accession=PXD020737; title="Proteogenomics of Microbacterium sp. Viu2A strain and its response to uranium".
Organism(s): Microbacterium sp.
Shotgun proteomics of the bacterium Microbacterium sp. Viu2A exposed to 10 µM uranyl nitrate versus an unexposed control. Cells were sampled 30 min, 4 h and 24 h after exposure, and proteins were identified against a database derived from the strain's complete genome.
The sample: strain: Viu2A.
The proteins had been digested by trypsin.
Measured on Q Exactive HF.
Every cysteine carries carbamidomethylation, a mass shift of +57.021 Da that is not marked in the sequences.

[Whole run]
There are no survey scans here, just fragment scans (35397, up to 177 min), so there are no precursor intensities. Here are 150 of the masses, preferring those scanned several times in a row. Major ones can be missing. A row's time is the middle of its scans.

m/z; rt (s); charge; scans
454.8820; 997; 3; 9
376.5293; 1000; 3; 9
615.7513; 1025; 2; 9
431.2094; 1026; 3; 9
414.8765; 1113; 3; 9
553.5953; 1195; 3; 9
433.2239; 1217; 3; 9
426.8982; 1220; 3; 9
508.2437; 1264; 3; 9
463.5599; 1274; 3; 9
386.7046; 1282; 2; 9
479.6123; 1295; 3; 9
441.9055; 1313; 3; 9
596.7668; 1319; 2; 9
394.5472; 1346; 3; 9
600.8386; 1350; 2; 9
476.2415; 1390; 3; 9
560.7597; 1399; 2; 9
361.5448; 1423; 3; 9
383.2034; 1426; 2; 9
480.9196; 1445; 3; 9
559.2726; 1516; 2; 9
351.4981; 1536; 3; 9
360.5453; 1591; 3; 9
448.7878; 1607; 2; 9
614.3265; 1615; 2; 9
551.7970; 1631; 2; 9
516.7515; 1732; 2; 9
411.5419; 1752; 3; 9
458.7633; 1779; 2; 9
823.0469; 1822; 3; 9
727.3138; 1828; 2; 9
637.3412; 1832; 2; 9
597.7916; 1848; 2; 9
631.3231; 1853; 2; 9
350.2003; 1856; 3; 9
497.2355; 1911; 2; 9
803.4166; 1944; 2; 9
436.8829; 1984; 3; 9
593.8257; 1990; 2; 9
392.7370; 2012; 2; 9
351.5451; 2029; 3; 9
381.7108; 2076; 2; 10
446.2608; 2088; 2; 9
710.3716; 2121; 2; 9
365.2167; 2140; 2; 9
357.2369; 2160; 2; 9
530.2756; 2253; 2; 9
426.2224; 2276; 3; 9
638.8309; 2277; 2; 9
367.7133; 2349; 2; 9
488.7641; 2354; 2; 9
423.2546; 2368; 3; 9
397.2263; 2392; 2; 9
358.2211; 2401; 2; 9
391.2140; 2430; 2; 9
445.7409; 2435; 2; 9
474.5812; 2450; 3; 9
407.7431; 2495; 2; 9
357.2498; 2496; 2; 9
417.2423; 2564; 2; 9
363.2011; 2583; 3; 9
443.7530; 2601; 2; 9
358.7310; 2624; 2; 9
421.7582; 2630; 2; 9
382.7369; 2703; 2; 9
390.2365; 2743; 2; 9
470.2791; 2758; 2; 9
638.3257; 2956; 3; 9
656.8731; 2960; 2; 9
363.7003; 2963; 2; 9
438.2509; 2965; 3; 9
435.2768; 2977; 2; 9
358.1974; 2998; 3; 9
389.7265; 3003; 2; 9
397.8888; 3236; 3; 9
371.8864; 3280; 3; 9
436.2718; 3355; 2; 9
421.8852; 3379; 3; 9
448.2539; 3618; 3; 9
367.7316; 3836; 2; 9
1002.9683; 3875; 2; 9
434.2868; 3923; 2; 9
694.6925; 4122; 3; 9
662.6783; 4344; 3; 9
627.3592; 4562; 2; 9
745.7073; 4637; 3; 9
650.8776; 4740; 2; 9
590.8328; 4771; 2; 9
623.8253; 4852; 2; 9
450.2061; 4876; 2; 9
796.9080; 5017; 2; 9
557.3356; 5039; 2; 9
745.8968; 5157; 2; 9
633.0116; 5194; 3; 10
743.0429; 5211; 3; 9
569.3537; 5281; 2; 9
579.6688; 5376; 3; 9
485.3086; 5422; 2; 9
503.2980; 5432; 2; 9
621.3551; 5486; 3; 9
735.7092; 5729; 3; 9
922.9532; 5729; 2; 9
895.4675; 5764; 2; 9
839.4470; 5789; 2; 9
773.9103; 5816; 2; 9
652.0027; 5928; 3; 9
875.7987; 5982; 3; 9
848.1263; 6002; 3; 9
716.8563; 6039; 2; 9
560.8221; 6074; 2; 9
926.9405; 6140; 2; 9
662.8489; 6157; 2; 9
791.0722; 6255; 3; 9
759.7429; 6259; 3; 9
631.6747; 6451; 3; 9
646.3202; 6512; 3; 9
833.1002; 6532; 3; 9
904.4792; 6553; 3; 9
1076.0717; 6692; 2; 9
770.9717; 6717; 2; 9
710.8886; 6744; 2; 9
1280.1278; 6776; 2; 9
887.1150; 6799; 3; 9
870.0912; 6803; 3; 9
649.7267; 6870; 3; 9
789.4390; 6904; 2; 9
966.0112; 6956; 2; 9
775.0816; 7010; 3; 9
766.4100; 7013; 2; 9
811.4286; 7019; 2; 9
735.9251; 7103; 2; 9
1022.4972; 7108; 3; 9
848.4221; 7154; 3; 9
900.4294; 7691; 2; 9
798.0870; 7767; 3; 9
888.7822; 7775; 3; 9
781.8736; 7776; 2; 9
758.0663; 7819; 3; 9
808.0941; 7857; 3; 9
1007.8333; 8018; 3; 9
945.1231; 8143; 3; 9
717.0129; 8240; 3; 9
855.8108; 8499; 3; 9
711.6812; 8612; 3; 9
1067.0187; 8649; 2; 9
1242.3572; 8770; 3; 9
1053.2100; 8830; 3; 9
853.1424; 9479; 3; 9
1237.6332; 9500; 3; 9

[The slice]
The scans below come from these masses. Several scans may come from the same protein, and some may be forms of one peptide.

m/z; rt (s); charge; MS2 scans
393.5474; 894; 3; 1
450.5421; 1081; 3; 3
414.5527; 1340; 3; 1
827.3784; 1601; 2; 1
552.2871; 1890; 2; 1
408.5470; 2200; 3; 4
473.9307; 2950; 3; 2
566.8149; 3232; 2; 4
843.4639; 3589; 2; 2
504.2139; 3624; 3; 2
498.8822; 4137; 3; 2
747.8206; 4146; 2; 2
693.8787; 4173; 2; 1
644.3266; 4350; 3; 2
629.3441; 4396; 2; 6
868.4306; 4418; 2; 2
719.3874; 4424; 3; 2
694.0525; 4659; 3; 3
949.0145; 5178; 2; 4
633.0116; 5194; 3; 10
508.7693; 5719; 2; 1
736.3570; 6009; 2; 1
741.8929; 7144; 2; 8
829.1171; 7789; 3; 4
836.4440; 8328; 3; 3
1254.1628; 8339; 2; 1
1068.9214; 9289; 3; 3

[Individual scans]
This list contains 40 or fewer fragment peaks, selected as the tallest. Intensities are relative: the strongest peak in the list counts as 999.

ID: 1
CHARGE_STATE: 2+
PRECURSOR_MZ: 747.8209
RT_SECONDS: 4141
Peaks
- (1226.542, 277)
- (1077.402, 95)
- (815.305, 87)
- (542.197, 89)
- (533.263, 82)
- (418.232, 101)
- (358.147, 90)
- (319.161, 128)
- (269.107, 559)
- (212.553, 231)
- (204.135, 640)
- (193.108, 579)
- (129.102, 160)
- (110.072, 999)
Best match: HMGTDWSFDVDGK
Confidence: 99%
Assignments: 204.135 -> y2 | 319.161 -> y3 | 418.232 -> y4 | 533.263 -> y5 | 1226.542 -> y11 | 269.107 -> b2 | 542.197 -> b5 | 815.305 -> b7 | 1077.402 -> b9 | 129.102 -> y1-H2O | 110.072 -> immonium H

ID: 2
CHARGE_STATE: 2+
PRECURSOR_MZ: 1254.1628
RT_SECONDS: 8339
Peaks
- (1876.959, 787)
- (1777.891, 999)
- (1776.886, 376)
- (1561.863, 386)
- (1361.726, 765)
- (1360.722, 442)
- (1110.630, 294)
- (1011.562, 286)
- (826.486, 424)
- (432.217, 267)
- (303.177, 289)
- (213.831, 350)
Best match: GVFTNIVSETVSYVNAPLLAEQR
Confidence: 90%
Assignments: 303.177 -> y2 | 432.217 -> y3 | 826.486 -> y7 | 1011.562 -> y9 | 1110.630 -> y10 | 1360.722 -> y12 | 1776.886 -> y16

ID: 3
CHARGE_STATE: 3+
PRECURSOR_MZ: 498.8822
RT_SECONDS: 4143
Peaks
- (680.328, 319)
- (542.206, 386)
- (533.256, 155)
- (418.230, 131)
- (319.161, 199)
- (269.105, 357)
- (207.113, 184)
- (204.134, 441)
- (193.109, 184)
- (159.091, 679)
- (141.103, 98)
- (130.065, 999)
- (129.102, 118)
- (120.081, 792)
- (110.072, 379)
Same neutral mass as scan 1, in a different charge state and at about the same time. The peaks in common include that scan's b2, b5, y2, y3, y4 and y5.
Best match: HMGTDWSFDVDGK
Confidence: 99%
Assignments: 204.134 -> y2 | 319.161 -> y3 | 418.230 -> y4 | 533.256 -> y5 | 680.328 -> y6 | 269.105 -> b2 | 542.206 -> b5 | 129.102 -> y1-H2O | 110.072 -> immonium H | 120.081 -> immonium F | 159.091 -> immonium W

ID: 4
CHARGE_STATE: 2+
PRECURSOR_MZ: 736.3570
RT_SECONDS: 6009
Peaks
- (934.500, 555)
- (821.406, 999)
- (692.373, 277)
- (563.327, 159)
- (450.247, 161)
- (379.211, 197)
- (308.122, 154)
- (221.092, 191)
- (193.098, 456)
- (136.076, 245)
Best match: GYSTEIEELAFGR
Confidence: 99%
Assignments: 379.211 -> y3 | 450.247 -> y4 | 563.327 -> y5 | 692.373 -> y6 | 821.406 -> y7 | 934.500 -> y8 | 221.092 -> b2 | 308.122 -> b3 | 193.098 -> a2 | 136.076 -> immonium Y

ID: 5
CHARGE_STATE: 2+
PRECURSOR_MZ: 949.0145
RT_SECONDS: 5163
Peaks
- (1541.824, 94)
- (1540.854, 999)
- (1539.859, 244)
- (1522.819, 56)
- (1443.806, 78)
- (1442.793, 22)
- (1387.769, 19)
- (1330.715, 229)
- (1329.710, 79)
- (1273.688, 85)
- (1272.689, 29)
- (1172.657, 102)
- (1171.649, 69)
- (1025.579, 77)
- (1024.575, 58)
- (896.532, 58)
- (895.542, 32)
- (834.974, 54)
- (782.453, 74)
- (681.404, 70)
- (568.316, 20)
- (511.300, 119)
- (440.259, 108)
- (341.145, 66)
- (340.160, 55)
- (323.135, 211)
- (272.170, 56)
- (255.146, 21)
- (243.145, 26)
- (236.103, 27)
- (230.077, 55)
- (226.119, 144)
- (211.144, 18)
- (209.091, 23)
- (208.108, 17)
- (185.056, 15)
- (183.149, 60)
Best match: DNKPLGTFELTGIAPAPR
Confidence: 99%
Assignments: 272.170 -> y2 | 440.259 -> y4 | 511.300 -> y5 | 681.404 -> y7 | 782.453 -> y8 | 895.542 -> y9 | 1024.575 -> y10 | 1171.649 -> y11 | 1272.689 -> y12 | 1329.710 -> y13 | 1442.793 -> y14 | 1539.859 -> y15 | 230.077 -> b2 | 568.316 -> b5 | 255.146 -> y2-NH3 | 1522.819 -> y15-NH3 | 340.160 -> b3-H2O | 341.145 -> b3-NH3

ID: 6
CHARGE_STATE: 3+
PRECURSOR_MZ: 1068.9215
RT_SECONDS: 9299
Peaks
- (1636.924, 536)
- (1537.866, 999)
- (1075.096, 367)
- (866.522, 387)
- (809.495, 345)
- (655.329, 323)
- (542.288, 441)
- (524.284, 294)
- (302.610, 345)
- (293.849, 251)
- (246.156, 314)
Best match: AATAAGVMVVNAPTSNIVSAAELTVGHILSLAR
Confidence: 60%
Assignments: 246.156 -> y2 | 809.495 -> y7 | 866.522 -> y8 | 1537.866 -> y15 | 1636.924 -> y16 | 1075.096 -> y21++ | 542.288 -> b7 | 524.284 -> b7-H2O | 655.329 -> b8-H2O

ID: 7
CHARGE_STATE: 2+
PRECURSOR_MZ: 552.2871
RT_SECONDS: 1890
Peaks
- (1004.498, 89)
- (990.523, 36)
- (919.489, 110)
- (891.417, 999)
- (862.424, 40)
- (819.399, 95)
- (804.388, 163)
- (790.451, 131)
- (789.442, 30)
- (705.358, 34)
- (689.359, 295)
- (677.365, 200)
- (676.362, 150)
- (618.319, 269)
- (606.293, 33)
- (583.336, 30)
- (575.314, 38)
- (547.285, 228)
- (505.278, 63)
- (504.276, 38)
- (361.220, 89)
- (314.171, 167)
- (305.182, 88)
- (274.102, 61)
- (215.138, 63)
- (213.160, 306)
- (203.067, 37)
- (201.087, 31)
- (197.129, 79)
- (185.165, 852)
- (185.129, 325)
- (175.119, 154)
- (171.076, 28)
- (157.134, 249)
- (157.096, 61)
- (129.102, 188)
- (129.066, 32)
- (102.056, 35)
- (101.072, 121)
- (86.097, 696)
Best match: VLSDAAGEVSR
Confidence: 99%
Assignments: 175.119 -> y1 | 361.220 -> y3 | 547.285 -> y5 | 618.319 -> y6 | 689.359 -> y7 | 804.388 -> y8 | 891.417 -> y9 | 1004.498 -> y10 | 213.160 -> b2 | 185.165 -> a2 | 101.072 -> int(AG-CO) | 129.066 -> int(AG) | 203.067 -> int(SD) | 274.102 -> int(SDA) | 86.097 -> immonium L/I | 102.056 -> immonium E
Probably co-isolated: LAEITAAQTGK, 2+, precursor 551.81. Ions: 185.129 -> b2 | 305.182 -> y3 | 314.171 -> b3 | 504.276 -> y5 | 575.314 -> y6 | 676.362 -> y7

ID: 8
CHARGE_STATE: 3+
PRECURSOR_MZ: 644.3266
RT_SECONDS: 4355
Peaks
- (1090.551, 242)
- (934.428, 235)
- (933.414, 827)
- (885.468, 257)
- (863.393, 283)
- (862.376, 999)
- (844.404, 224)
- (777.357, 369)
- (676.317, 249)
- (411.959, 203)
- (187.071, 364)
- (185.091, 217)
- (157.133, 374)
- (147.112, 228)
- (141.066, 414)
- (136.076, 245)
Best match: ADVDALKTALAGEDDEAVK
Confidence: 90%
Assignments: 147.112 -> y1 | 676.317 -> y6 | 862.376 -> y8 | 933.414 -> y9 | 187.071 -> b2 | 885.468 -> b9

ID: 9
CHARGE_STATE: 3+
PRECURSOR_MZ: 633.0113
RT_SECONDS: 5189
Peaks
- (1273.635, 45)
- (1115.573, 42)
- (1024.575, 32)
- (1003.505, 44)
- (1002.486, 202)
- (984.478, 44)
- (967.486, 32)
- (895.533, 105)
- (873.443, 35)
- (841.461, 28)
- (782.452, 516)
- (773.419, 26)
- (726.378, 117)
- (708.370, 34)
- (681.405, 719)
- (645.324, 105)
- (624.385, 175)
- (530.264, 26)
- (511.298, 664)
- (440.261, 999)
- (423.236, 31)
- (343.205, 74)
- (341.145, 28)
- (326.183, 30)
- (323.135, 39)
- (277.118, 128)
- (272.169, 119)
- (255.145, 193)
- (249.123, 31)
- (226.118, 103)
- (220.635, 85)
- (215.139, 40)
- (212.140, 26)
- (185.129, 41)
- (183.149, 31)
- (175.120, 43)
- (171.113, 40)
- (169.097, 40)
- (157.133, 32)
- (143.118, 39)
The same neutral mass as scan 5, at another charge and at about the same time. The peaks in common include that scan's y2, y4, y5, y7, y8, y9 and y10.
Best match: DNKPLGTFELTGIAPAPR
Confidence: 99%
Assignments: 175.120 -> y1 | 272.169 -> y2 | 343.205 -> y3 | 440.261 -> y4 | 220.635 -> y4++ | 511.298 -> y5 | 624.385 -> y6 | 681.405 -> y7 | 782.452 -> y8 | 895.533 -> y9 | 1024.575 -> y10 | 726.378 -> b7 | 873.443 -> b8 | 1002.486 -> b9 | 1115.573 -> b10 | 1273.635 -> b12 | 255.145 -> y2-NH3 | 326.183 -> y3-NH3 | 423.236 -> y4-NH3 | 341.145 -> b3-NH3 | 708.370 -> b7-H2O | 984.478 -> b9-H2O | 143.118 -> int(LG-CO) | 157.133 -> int(IA-CO) | 169.097 -> int(AP) | 171.113 -> int(LG) | 185.129 -> int(IA) | 215.139 -> int(LT) | 249.123 -> int(TF) | 277.118 -> int(FE) | 645.324 -> int(PLGTFE)

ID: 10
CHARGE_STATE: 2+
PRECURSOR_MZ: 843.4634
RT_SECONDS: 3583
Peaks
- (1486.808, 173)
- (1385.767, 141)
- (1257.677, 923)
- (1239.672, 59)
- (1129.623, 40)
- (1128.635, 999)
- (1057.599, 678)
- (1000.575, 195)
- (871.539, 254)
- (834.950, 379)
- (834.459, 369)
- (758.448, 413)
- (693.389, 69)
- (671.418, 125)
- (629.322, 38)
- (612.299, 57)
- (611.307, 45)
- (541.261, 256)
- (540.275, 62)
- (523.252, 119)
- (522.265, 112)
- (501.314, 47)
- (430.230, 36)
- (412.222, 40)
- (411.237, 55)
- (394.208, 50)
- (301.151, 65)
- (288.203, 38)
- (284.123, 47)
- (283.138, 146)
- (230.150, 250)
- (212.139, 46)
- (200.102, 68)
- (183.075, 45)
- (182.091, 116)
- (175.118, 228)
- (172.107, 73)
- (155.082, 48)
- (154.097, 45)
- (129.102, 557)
Best match: QATKEAGEISGLNVLR
Confidence: 99%
Assignments: 175.118 -> y1 | 288.203 -> y2 | 501.314 -> y4 | 671.418 -> y6 | 758.448 -> y7 | 871.539 -> y8 | 1000.575 -> y9 | 1057.599 -> y10 | 1128.635 -> y11 | 1257.677 -> y12 | 1385.767 -> y13 | 693.389 -> y13++ | 1486.808 -> y14 | 200.102 -> b2 | 301.151 -> b3 | 629.322 -> b6 | 1239.672 -> y12-H2O | 182.091 -> b2-H2O | 183.075 -> b2-NH3 | 283.138 -> b3-H2O | 284.123 -> b3-NH3 | 411.237 -> b4-H2O | 412.222 -> b4-NH3 | 540.275 -> b5-H2O | 541.261 -> b5-NH3 | 611.307 -> b6-H2O | 612.299 -> b6-NH3 | 172.107 -> a2 | 834.459 -> precursor-H2O++ | 834.950 -> precursor-NH3++ | 212.139 -> int(TK-H2O) | 230.150 -> int(TK) | 430.230 -> int(ATKE)

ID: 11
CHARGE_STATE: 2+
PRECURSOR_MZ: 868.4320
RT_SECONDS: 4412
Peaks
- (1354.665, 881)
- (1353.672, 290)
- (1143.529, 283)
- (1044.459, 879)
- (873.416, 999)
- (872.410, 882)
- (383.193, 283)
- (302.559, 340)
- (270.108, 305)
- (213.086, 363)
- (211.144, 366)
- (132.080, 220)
Best match: LGPDPLVGDPVENEER
Confidence: 90%
Assignments: 872.410 -> y7 | 1044.459 -> y9 | 1143.529 -> y10 | 1353.672 -> y12 | 383.193 -> b4 | 211.144 -> int(PL) | 213.086 -> int(PD) | 270.108 -> int(GPD)

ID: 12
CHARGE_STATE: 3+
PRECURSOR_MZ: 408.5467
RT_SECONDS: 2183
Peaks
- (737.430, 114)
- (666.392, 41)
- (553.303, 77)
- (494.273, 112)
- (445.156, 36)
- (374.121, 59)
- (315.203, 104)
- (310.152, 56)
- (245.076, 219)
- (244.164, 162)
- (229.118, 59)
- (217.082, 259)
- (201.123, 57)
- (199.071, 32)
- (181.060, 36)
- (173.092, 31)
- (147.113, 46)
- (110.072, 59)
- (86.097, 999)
Best match: IDEEALTHAPK
Confidence: 99%
Assignments: 147.113 -> y1 | 244.164 -> y2 | 315.203 -> y3 | 553.303 -> y5 | 666.392 -> y6 | 737.430 -> y7 | 229.118 -> b2 | 201.123 -> a2 | 217.082 -> int(DE-CO) | 245.076 -> int(DE) | 310.152 -> int(THA) | 374.121 -> int(DEE) | 445.156 -> int(DEEA) | 86.097 -> immonium L/I | 110.072 -> immonium H

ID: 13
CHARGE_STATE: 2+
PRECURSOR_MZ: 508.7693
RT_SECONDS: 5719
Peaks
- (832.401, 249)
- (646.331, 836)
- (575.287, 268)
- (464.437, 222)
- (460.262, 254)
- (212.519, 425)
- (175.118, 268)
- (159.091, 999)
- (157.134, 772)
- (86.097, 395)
Best match: ALWADWVR
Confidence: 99%
Assignments: 175.118 -> y1 | 460.262 -> y3 | 575.287 -> y4 | 646.331 -> y5 | 832.401 -> y6 | 157.134 -> a2 | 86.097 -> immonium L/I | 159.091 -> immonium W

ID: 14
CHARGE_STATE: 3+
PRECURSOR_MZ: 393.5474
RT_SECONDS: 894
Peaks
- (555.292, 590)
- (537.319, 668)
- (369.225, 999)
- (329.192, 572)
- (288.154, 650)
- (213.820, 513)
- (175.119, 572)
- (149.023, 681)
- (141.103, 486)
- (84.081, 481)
Best match: ARTPESPAPPR
Confidence: 99%
Assignments: 175.119 -> y1 | 369.225 -> y3 | 537.319 -> y5 | 329.192 -> b3 | 555.292 -> b5

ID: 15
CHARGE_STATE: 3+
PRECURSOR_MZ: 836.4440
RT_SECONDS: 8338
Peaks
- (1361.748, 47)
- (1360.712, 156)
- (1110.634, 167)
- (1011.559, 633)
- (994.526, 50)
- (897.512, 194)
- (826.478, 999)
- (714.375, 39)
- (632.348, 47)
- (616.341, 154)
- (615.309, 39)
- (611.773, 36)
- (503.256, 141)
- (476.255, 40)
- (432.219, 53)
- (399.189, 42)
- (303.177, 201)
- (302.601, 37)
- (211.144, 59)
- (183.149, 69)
The same neutral mass as scan 2, at another charge and at about the same time. The peaks in common include that scan's y2, y3, y7, y9, y10 and y12.
Best match: GVFTNIVSETVSYVNAPLLAEQR
Confidence: 90%
Assignments: 303.177 -> y2 | 432.219 -> y3 | 503.256 -> y4 | 616.341 -> y5 | 826.478 -> y7 | 897.512 -> y8 | 1011.559 -> y9 | 1110.634 -> y10 | 1360.712 -> y12 | 632.348 -> b6 | 994.526 -> y9-NH3 | 615.309 -> b6-NH3 | 714.375 -> b7-NH3 | 183.149 -> int(PL-CO) | 211.144 -> int(PL)

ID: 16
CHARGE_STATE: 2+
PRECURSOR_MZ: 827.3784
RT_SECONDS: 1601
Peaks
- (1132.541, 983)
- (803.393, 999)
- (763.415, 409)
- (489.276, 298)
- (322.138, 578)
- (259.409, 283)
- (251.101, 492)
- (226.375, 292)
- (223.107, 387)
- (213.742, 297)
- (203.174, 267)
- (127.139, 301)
Best match: SYAAENSQGAADQVSR
Confidence: 90%
Assignments: 489.276 -> y4 | 803.393 -> y8 | 1132.541 -> y11 | 251.101 -> b2 | 322.138 -> b3 | 223.107 -> a2

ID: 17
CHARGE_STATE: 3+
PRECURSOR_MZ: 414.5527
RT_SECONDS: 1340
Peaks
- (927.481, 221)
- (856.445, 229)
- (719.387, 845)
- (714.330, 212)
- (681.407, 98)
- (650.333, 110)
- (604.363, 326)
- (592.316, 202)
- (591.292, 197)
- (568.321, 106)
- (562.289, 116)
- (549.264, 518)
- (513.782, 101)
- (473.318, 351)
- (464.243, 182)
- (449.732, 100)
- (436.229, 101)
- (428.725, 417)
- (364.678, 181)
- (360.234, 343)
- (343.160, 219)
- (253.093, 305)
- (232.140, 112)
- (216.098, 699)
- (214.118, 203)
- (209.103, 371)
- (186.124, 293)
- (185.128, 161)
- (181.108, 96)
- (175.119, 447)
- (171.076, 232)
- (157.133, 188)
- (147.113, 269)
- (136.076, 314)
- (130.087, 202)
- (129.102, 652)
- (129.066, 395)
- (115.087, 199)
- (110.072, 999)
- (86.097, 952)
Best match: TNVAHDMLGRK
Confidence: 99%
Assignments: 147.113 -> y1 | 360.234 -> y3 | 473.318 -> y4 | 604.363 -> y5 | 719.387 -> y6 | 856.445 -> y7 | 428.725 -> y7++ | 927.481 -> y8 | 464.243 -> y8++ | 513.782 -> y9++ | 216.098 -> b2 | 129.102 -> y1-H2O | 130.087 -> y1-NH3 | 562.289 -> y10-NH3++ | 181.108 -> int(AH-CO) | 186.124 -> int(NV-CO) | 209.103 -> int(AH) | 214.118 -> int(NV) | 253.093 -> int(HD) | 86.097 -> immonium L/I | 110.072 -> immonium H

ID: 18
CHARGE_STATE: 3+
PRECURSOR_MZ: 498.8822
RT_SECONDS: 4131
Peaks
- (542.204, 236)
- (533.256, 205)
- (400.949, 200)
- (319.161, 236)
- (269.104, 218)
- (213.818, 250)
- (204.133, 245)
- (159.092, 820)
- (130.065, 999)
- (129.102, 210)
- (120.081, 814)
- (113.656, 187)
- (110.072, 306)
The same precursor as scan 3 and at about the same time. Shared peaks include scan 3's b2, b5, y2, y3 and y5.
Best match: HMGTDWSFDVDGK
Confidence: 90%
Assignments: 204.133 -> y2 | 319.161 -> y3 | 533.256 -> y5 | 269.104 -> b2 | 542.204 -> b5 | 129.102 -> y1-H2O | 110.072 -> immonium H | 120.081 -> immonium F | 159.092 -> immonium W

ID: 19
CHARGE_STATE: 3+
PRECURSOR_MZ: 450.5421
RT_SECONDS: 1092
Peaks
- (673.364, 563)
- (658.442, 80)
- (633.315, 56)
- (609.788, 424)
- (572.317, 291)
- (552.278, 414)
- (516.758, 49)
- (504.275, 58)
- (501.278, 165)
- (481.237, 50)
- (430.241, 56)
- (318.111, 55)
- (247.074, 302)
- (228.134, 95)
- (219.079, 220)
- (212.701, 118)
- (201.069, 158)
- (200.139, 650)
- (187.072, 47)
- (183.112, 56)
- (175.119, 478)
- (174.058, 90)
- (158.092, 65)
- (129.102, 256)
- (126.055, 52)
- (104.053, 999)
Best match: MDAAGRDEVTER
Confidence: 99%
Assignments: 175.119 -> y1 | 504.275 -> y4 | 633.315 -> y5 | 481.237 -> y8++ | 516.758 -> y9++ | 552.278 -> y10++ | 609.788 -> y11++ | 247.074 -> b2 | 318.111 -> b3 | 158.092 -> y1-NH3 | 219.079 -> a2 | 187.072 -> int(DA) | 104.053 -> immonium M

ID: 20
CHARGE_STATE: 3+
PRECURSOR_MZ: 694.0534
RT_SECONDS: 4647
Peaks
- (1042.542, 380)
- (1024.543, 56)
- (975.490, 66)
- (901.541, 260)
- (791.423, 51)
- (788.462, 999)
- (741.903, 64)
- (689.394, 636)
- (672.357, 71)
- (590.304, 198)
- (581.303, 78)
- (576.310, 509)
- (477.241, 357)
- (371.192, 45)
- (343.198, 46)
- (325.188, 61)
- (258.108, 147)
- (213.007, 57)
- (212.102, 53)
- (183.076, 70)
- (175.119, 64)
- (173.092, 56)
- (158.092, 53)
Best match: EAGIKVSEIDHIVLVGGSTR
Confidence: 99%
Assignments: 175.119 -> y1 | 477.241 -> y5 | 576.310 -> y6 | 689.394 -> y7 | 788.462 -> y8 | 901.541 -> y9 | 741.903 -> y14++ | 258.108 -> b3 | 371.192 -> b4 | 343.198 -> b7++ | 1042.542 -> b10 | 590.304 -> b11++ | 158.092 -> y1-NH3 | 183.076 -> b2-H2O | 581.303 -> b11-H2O++ | 173.092 -> a2

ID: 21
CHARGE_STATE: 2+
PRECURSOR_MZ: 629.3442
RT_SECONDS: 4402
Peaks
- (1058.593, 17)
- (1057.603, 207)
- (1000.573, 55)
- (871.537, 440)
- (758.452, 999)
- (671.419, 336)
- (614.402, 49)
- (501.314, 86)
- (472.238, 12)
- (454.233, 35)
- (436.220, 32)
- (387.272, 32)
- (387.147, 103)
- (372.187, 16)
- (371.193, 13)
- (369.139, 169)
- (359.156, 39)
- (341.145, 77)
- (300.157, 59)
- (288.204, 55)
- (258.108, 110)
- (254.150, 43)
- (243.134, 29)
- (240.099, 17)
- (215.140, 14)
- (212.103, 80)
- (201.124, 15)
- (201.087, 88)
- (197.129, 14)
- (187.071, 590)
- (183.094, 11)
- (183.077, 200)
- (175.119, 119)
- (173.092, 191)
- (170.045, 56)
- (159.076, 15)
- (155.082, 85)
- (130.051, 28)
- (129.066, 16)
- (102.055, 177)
Compared with scan 10, this peptide measures about 428.24 Da lighter. Recurring here: that scan's y1, y2, y4, y6, y7, y8, y9 and y10. Shifted by that mass: that scan's b6 to 201.087 (b2 here).
Best match: EAGEISGLNVLR
Confidence: 99%
Assignments: 175.119 -> y1 | 288.204 -> y2 | 387.272 -> y3 | 501.314 -> y4 | 614.402 -> y5 | 671.419 -> y6 | 758.452 -> y7 | 871.537 -> y8 | 1000.573 -> y9 | 1057.603 -> y10 | 201.087 -> b2 | 258.108 -> b3 | 387.147 -> b4 | 183.077 -> b2-H2O | 240.099 -> b3-H2O | 369.139 -> b4-H2O | 102.055 -> a1 | 173.092 -> a2 | 359.156 -> a4 | 129.066 -> int(AG) | 159.076 -> int(GE-CO) | 187.071 -> int(GE) | 201.124 -> int(IS) | 215.140 -> int(EI-CO) | 243.134 -> int(EI) | 300.157 -> int(GEI) | 371.193 -> int(AGEI) | 372.187 -> int(SGLN)

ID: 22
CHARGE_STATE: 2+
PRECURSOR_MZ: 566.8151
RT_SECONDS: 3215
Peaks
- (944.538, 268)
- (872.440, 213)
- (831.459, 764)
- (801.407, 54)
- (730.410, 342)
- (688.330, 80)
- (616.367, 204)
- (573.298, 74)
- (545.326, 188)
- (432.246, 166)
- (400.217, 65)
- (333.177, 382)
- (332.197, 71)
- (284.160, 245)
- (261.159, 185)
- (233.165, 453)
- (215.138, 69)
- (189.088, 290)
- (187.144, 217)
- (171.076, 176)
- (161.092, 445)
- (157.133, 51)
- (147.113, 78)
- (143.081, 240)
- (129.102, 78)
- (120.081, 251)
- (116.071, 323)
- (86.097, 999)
Best match: STLTNALVGEK
Confidence: 99%
Assignments: 147.113 -> y1 | 333.177 -> y3 | 432.246 -> y4 | 545.326 -> y5 | 616.367 -> y6 | 730.410 -> y7 | 831.459 -> y8 | 944.538 -> y9 | 189.088 -> b2 | 129.102 -> y1-H2O | 171.076 -> b2-H2O | 284.160 -> b3-H2O | 161.092 -> a2 | 187.144 -> int(TL-CO) | 215.138 -> int(TL) | 400.217 -> int(LTNA) | 86.097 -> immonium L/I

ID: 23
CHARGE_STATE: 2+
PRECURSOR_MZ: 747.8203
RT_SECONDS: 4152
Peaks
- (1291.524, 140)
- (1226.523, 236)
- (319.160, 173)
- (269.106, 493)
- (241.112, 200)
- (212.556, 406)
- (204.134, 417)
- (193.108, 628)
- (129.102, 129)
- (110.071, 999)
Same precursor as scan 1 and at about the same time. The peaks in common include scan 1's b2, y2, y3 and y11.
Best match: HMGTDWSFDVDGK
Confidence: 90%
Assignments: 204.134 -> y2 | 319.160 -> y3 | 1226.523 -> y11 | 269.106 -> b2 | 129.102 -> y1-H2O | 241.112 -> a2 | 110.071 -> immonium H

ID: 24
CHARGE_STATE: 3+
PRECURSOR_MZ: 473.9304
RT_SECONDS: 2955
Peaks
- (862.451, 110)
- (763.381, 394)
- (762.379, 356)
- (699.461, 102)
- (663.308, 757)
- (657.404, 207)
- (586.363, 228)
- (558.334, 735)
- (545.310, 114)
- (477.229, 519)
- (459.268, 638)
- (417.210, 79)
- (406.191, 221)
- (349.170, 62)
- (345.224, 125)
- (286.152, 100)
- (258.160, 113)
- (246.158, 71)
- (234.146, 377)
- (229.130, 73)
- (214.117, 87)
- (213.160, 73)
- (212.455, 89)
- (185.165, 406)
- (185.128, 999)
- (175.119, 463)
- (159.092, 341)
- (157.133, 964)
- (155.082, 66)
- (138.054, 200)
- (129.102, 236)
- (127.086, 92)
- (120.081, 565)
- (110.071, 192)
Best match: AM(+15.99)KPTAFVVNVAR
Confidence: 99%
Assignments: 175.119 -> y1 | 246.158 -> y2 | 345.224 -> y3 | 459.268 -> y4 | 558.334 -> y5 | 657.404 -> y6 | 763.381 -> b7 | 862.451 -> b8 | 229.130 -> y2-NH3 | 155.082 -> b2-CH4SO | 120.081 -> immonium F
Probably co-isolated: ALVWAGDSK, 2+, precursor 473.75. Ions: 185.128 -> b2 | 234.146 -> y2 | 349.170 -> y3 | 406.191 -> y4 | 477.229 -> y5 | 663.308 -> y6 | 762.379 -> y7

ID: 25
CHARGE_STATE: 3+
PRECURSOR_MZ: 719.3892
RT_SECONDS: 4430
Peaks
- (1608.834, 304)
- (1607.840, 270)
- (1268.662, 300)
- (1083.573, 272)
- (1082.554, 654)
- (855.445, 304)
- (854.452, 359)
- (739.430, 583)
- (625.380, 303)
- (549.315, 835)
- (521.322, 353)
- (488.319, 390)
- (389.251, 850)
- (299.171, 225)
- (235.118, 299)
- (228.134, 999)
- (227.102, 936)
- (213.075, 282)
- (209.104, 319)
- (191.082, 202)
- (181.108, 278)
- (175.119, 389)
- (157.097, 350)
Best match: GVALAHPELSVDLDNHVITR
Confidence: 99%
Assignments: 175.119 -> y1 | 389.251 -> y3 | 488.319 -> y4 | 625.380 -> y5 | 739.430 -> y6 | 854.452 -> y7 | 1082.554 -> y9 | 1268.662 -> y11 | 1607.840 -> y14 | 157.097 -> b2 | 228.134 -> b3 | 549.315 -> b6 | 521.322 -> a6 | 181.108 -> int(AH-CO) | 209.104 -> int(AH) | 227.102 -> int(PE) | 235.118 -> int(HP) | 1608.834 -> y14 M+1

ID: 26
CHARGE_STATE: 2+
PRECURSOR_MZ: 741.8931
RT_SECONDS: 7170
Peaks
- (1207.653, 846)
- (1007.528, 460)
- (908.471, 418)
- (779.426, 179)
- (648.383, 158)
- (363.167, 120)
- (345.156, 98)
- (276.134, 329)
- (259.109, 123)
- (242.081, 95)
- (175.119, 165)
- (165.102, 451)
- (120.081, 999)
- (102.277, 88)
Best match: FQSLVEMGLGFVR
Confidence: 99%
Assignments: 175.119 -> y1 | 648.383 -> y6 | 779.426 -> y7 | 908.471 -> y8 | 1007.528 -> y9 | 1207.653 -> y11 | 276.134 -> b2 | 363.167 -> b3 | 259.109 -> b2-NH3 | 345.156 -> b3-H2O | 120.081 -> immonium F

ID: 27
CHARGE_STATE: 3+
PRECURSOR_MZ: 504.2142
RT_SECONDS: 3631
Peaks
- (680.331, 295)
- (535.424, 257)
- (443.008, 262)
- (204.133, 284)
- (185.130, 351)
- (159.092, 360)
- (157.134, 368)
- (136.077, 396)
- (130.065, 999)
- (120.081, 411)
Best match: HM(+15.99)GTDWSFDVDGK
Confidence: 60%
Assignments: 204.133 -> y2 | 680.331 -> y6 | 120.081 -> immonium F | 159.092 -> immonium W

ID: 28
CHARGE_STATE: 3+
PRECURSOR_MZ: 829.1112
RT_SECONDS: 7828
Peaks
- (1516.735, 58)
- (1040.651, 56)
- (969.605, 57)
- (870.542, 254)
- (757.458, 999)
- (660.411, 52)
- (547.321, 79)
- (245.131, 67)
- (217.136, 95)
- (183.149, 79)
Best match: LMEVDSLREDWAAVIPLSALTR
Confidence: 90%
Assignments: 547.321 -> y5 | 660.411 -> y6 | 757.458 -> y7 | 870.542 -> y8 | 969.605 -> y9 | 1040.651 -> y10 | 245.131 -> b2 | 1516.735 -> b13 | 217.136 -> a2

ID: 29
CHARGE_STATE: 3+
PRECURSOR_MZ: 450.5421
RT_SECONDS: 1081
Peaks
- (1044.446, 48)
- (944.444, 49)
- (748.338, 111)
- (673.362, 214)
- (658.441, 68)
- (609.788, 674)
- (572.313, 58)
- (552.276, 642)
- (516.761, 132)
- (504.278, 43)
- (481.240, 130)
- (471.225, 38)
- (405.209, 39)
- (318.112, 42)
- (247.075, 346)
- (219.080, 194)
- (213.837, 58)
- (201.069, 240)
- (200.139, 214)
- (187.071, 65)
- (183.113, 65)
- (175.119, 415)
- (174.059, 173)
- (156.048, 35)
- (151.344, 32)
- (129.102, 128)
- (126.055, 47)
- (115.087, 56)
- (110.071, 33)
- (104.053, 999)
The same precursor as scan 19 and at about the same time. Shared peaks include scan 19's b2, b3, y1, y4, y8++, y9++, y10++ and y11++.
Best match: MDAAGRDEVTER
Confidence: 99%
Assignments: 175.119 -> y1 | 405.209 -> y3 | 504.278 -> y4 | 481.240 -> y8++ | 516.761 -> y9++ | 552.276 -> y10++ | 609.788 -> y11++ | 247.075 -> b2 | 318.112 -> b3 | 944.444 -> y8-NH3 | 219.080 -> a2 | 187.071 -> int(DA) | 104.053 -> immonium M

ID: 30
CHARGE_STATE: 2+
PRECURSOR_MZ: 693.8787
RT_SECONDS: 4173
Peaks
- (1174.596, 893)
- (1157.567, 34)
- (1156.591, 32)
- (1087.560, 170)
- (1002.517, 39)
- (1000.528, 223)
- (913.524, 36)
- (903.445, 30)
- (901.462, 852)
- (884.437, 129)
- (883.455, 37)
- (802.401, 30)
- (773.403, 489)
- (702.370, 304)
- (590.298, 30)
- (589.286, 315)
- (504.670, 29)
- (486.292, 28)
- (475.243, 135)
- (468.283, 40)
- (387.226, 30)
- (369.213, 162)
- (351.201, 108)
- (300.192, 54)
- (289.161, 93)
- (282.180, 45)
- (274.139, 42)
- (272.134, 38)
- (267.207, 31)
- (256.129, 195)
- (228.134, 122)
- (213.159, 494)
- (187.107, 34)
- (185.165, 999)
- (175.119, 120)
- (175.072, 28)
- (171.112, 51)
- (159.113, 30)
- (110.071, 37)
Best match: LVSSVQAINWNR
Confidence: 99%
Assignments: 175.119 -> y1 | 289.161 -> y2 | 475.243 -> y3 | 589.286 -> y4 | 702.370 -> y5 | 773.403 -> y6 | 901.462 -> y7 | 1000.528 -> y8 | 1087.560 -> y9 | 1174.596 -> y10 | 213.159 -> b2 | 300.192 -> b3 | 387.226 -> b4 | 486.292 -> b5 | 272.134 -> y2-NH3 | 884.437 -> y7-NH3 | 1156.591 -> y10-H2O | 1157.567 -> y10-NH3 | 282.180 -> b3-H2O | 369.213 -> b4-H2O | 468.283 -> b5-H2O | 185.165 -> a2 | 159.113 -> int(VS-CO) | 175.072 -> int(SS) | 187.107 -> int(VS) | 228.134 -> int(VQ) | 256.129 -> int(VSS-H2O) | 274.139 -> int(VSS)

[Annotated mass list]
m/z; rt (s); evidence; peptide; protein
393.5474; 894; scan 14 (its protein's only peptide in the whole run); ARTPESPAPPR; Pentapeptide repeat-containing protein (A0AAD4A052) (rests on one peptide)
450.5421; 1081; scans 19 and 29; MDAAGRDEVTER; era
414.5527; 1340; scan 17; TNVAHDMLGRK; atpB
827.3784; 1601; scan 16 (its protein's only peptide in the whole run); SYAAENSQGAADQVSR; Alpha/beta hydrolase (A0AAD3X264) (rests on one peptide)
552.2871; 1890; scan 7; VLSDAAGEVSR; methylmalonate-semialdehyde dehydrogenase (CoA acylating) (A0AAD3X3M2)
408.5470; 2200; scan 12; IDEEALTHAPK; serA
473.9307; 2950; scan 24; AM(+15.99)KPTAFVVNVAR; serA
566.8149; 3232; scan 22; STLTNALVGEK; era
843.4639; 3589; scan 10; QATKEAGEISGLNVLR; dnaK
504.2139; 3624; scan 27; HM(+15.99)GTDWSFDVDGK (uncertain); dnaK, if the peptide is right
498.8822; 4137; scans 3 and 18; HMGTDWSFDVDGK; dnaK
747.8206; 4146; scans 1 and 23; HMGTDWSFDVDGK; dnaK
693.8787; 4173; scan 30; LVSSVQAINWNR; nrdF
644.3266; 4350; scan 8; ADVDALKTALAGEDDEAVK; dnaK
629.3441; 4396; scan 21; EAGEISGLNVLR; dnaK
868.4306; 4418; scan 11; LGPDPLVGDPVENEER; DNA-(apurinic or apyrimidinic site) lyase (A0A4Y4B2F1)
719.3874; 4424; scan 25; GVALAHPELSVDLDNHVITR; dhaK
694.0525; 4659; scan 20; EAGIKVSEIDHIVLVGGSTR; dnaK
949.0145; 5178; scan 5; DNKPLGTFELTGIAPAPR; dnaK
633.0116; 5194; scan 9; DNKPLGTFELTGIAPAPR; dnaK
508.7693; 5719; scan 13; ALWADWVR; DNA-(apurinic or apyrimidinic site) lyase (A0A4Y4B2F1)
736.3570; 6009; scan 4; GYSTEIEELAFGR; IclR family transcriptional regulator (A0AAD3X1U8)
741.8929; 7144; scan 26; FQSLVEMGLGFVR; atpB
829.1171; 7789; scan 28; LMEVDSLREDWAAVIPLSALTR; era
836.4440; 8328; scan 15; GVFTNIVSETVSYVNAPLLAEQR; serA
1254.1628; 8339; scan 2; GVFTNIVSETVSYVNAPLLAEQR; serA
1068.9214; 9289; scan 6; AATAAGVMVVNAPTSNIVSAAELTVGHILSLAR (uncertain); serA, if the peptide is right

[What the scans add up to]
- Scans 1, 3, 5, 8, 9, 10, 18, 20, 21 and 23: 6 peptides of Molecular chaperone DnaK (dnaK, A0ACD4B5A9, Microbacterium maritypicum). These scans cover residues 72-84, 128-143, 302-321, 426-443 and 543-561 of its 621 residues. Scan 27 may belong here too.
- Scans 2, 12, 15 and 24: 3 peptides of Phosphoglycerate dehydrogenase (serA, A0ACD4B1K4, Microbacterium maritypicum). These scans cover residues 55-65, 220-232 and 375-397 of its 534 residues. Scan 6 may belong here too.
- Scans 11 and 13: 2 peptides of DNA-(apurinic or apyrimidinic site) lyase (MLI01_08400, A0A4Y4B2F1, Microbacterium maritypicum). These scans cover residues 187-202 and 257-264 of its 332 residues.
- Scans 17 and 26: 2 peptides of ATP synthase subunit a (atpB, A0AAD3X6T8, Microbacterium maritypicum). These scans cover residues 75-98 of its 272 residues.
- Scans 19, 22, 28 and 29: 3 peptides of GTPase Era (era, A0AAD4A0A9, Microbacterium maritypicum). These scans cover residues 27-37 and 132-165 of its 304 residues.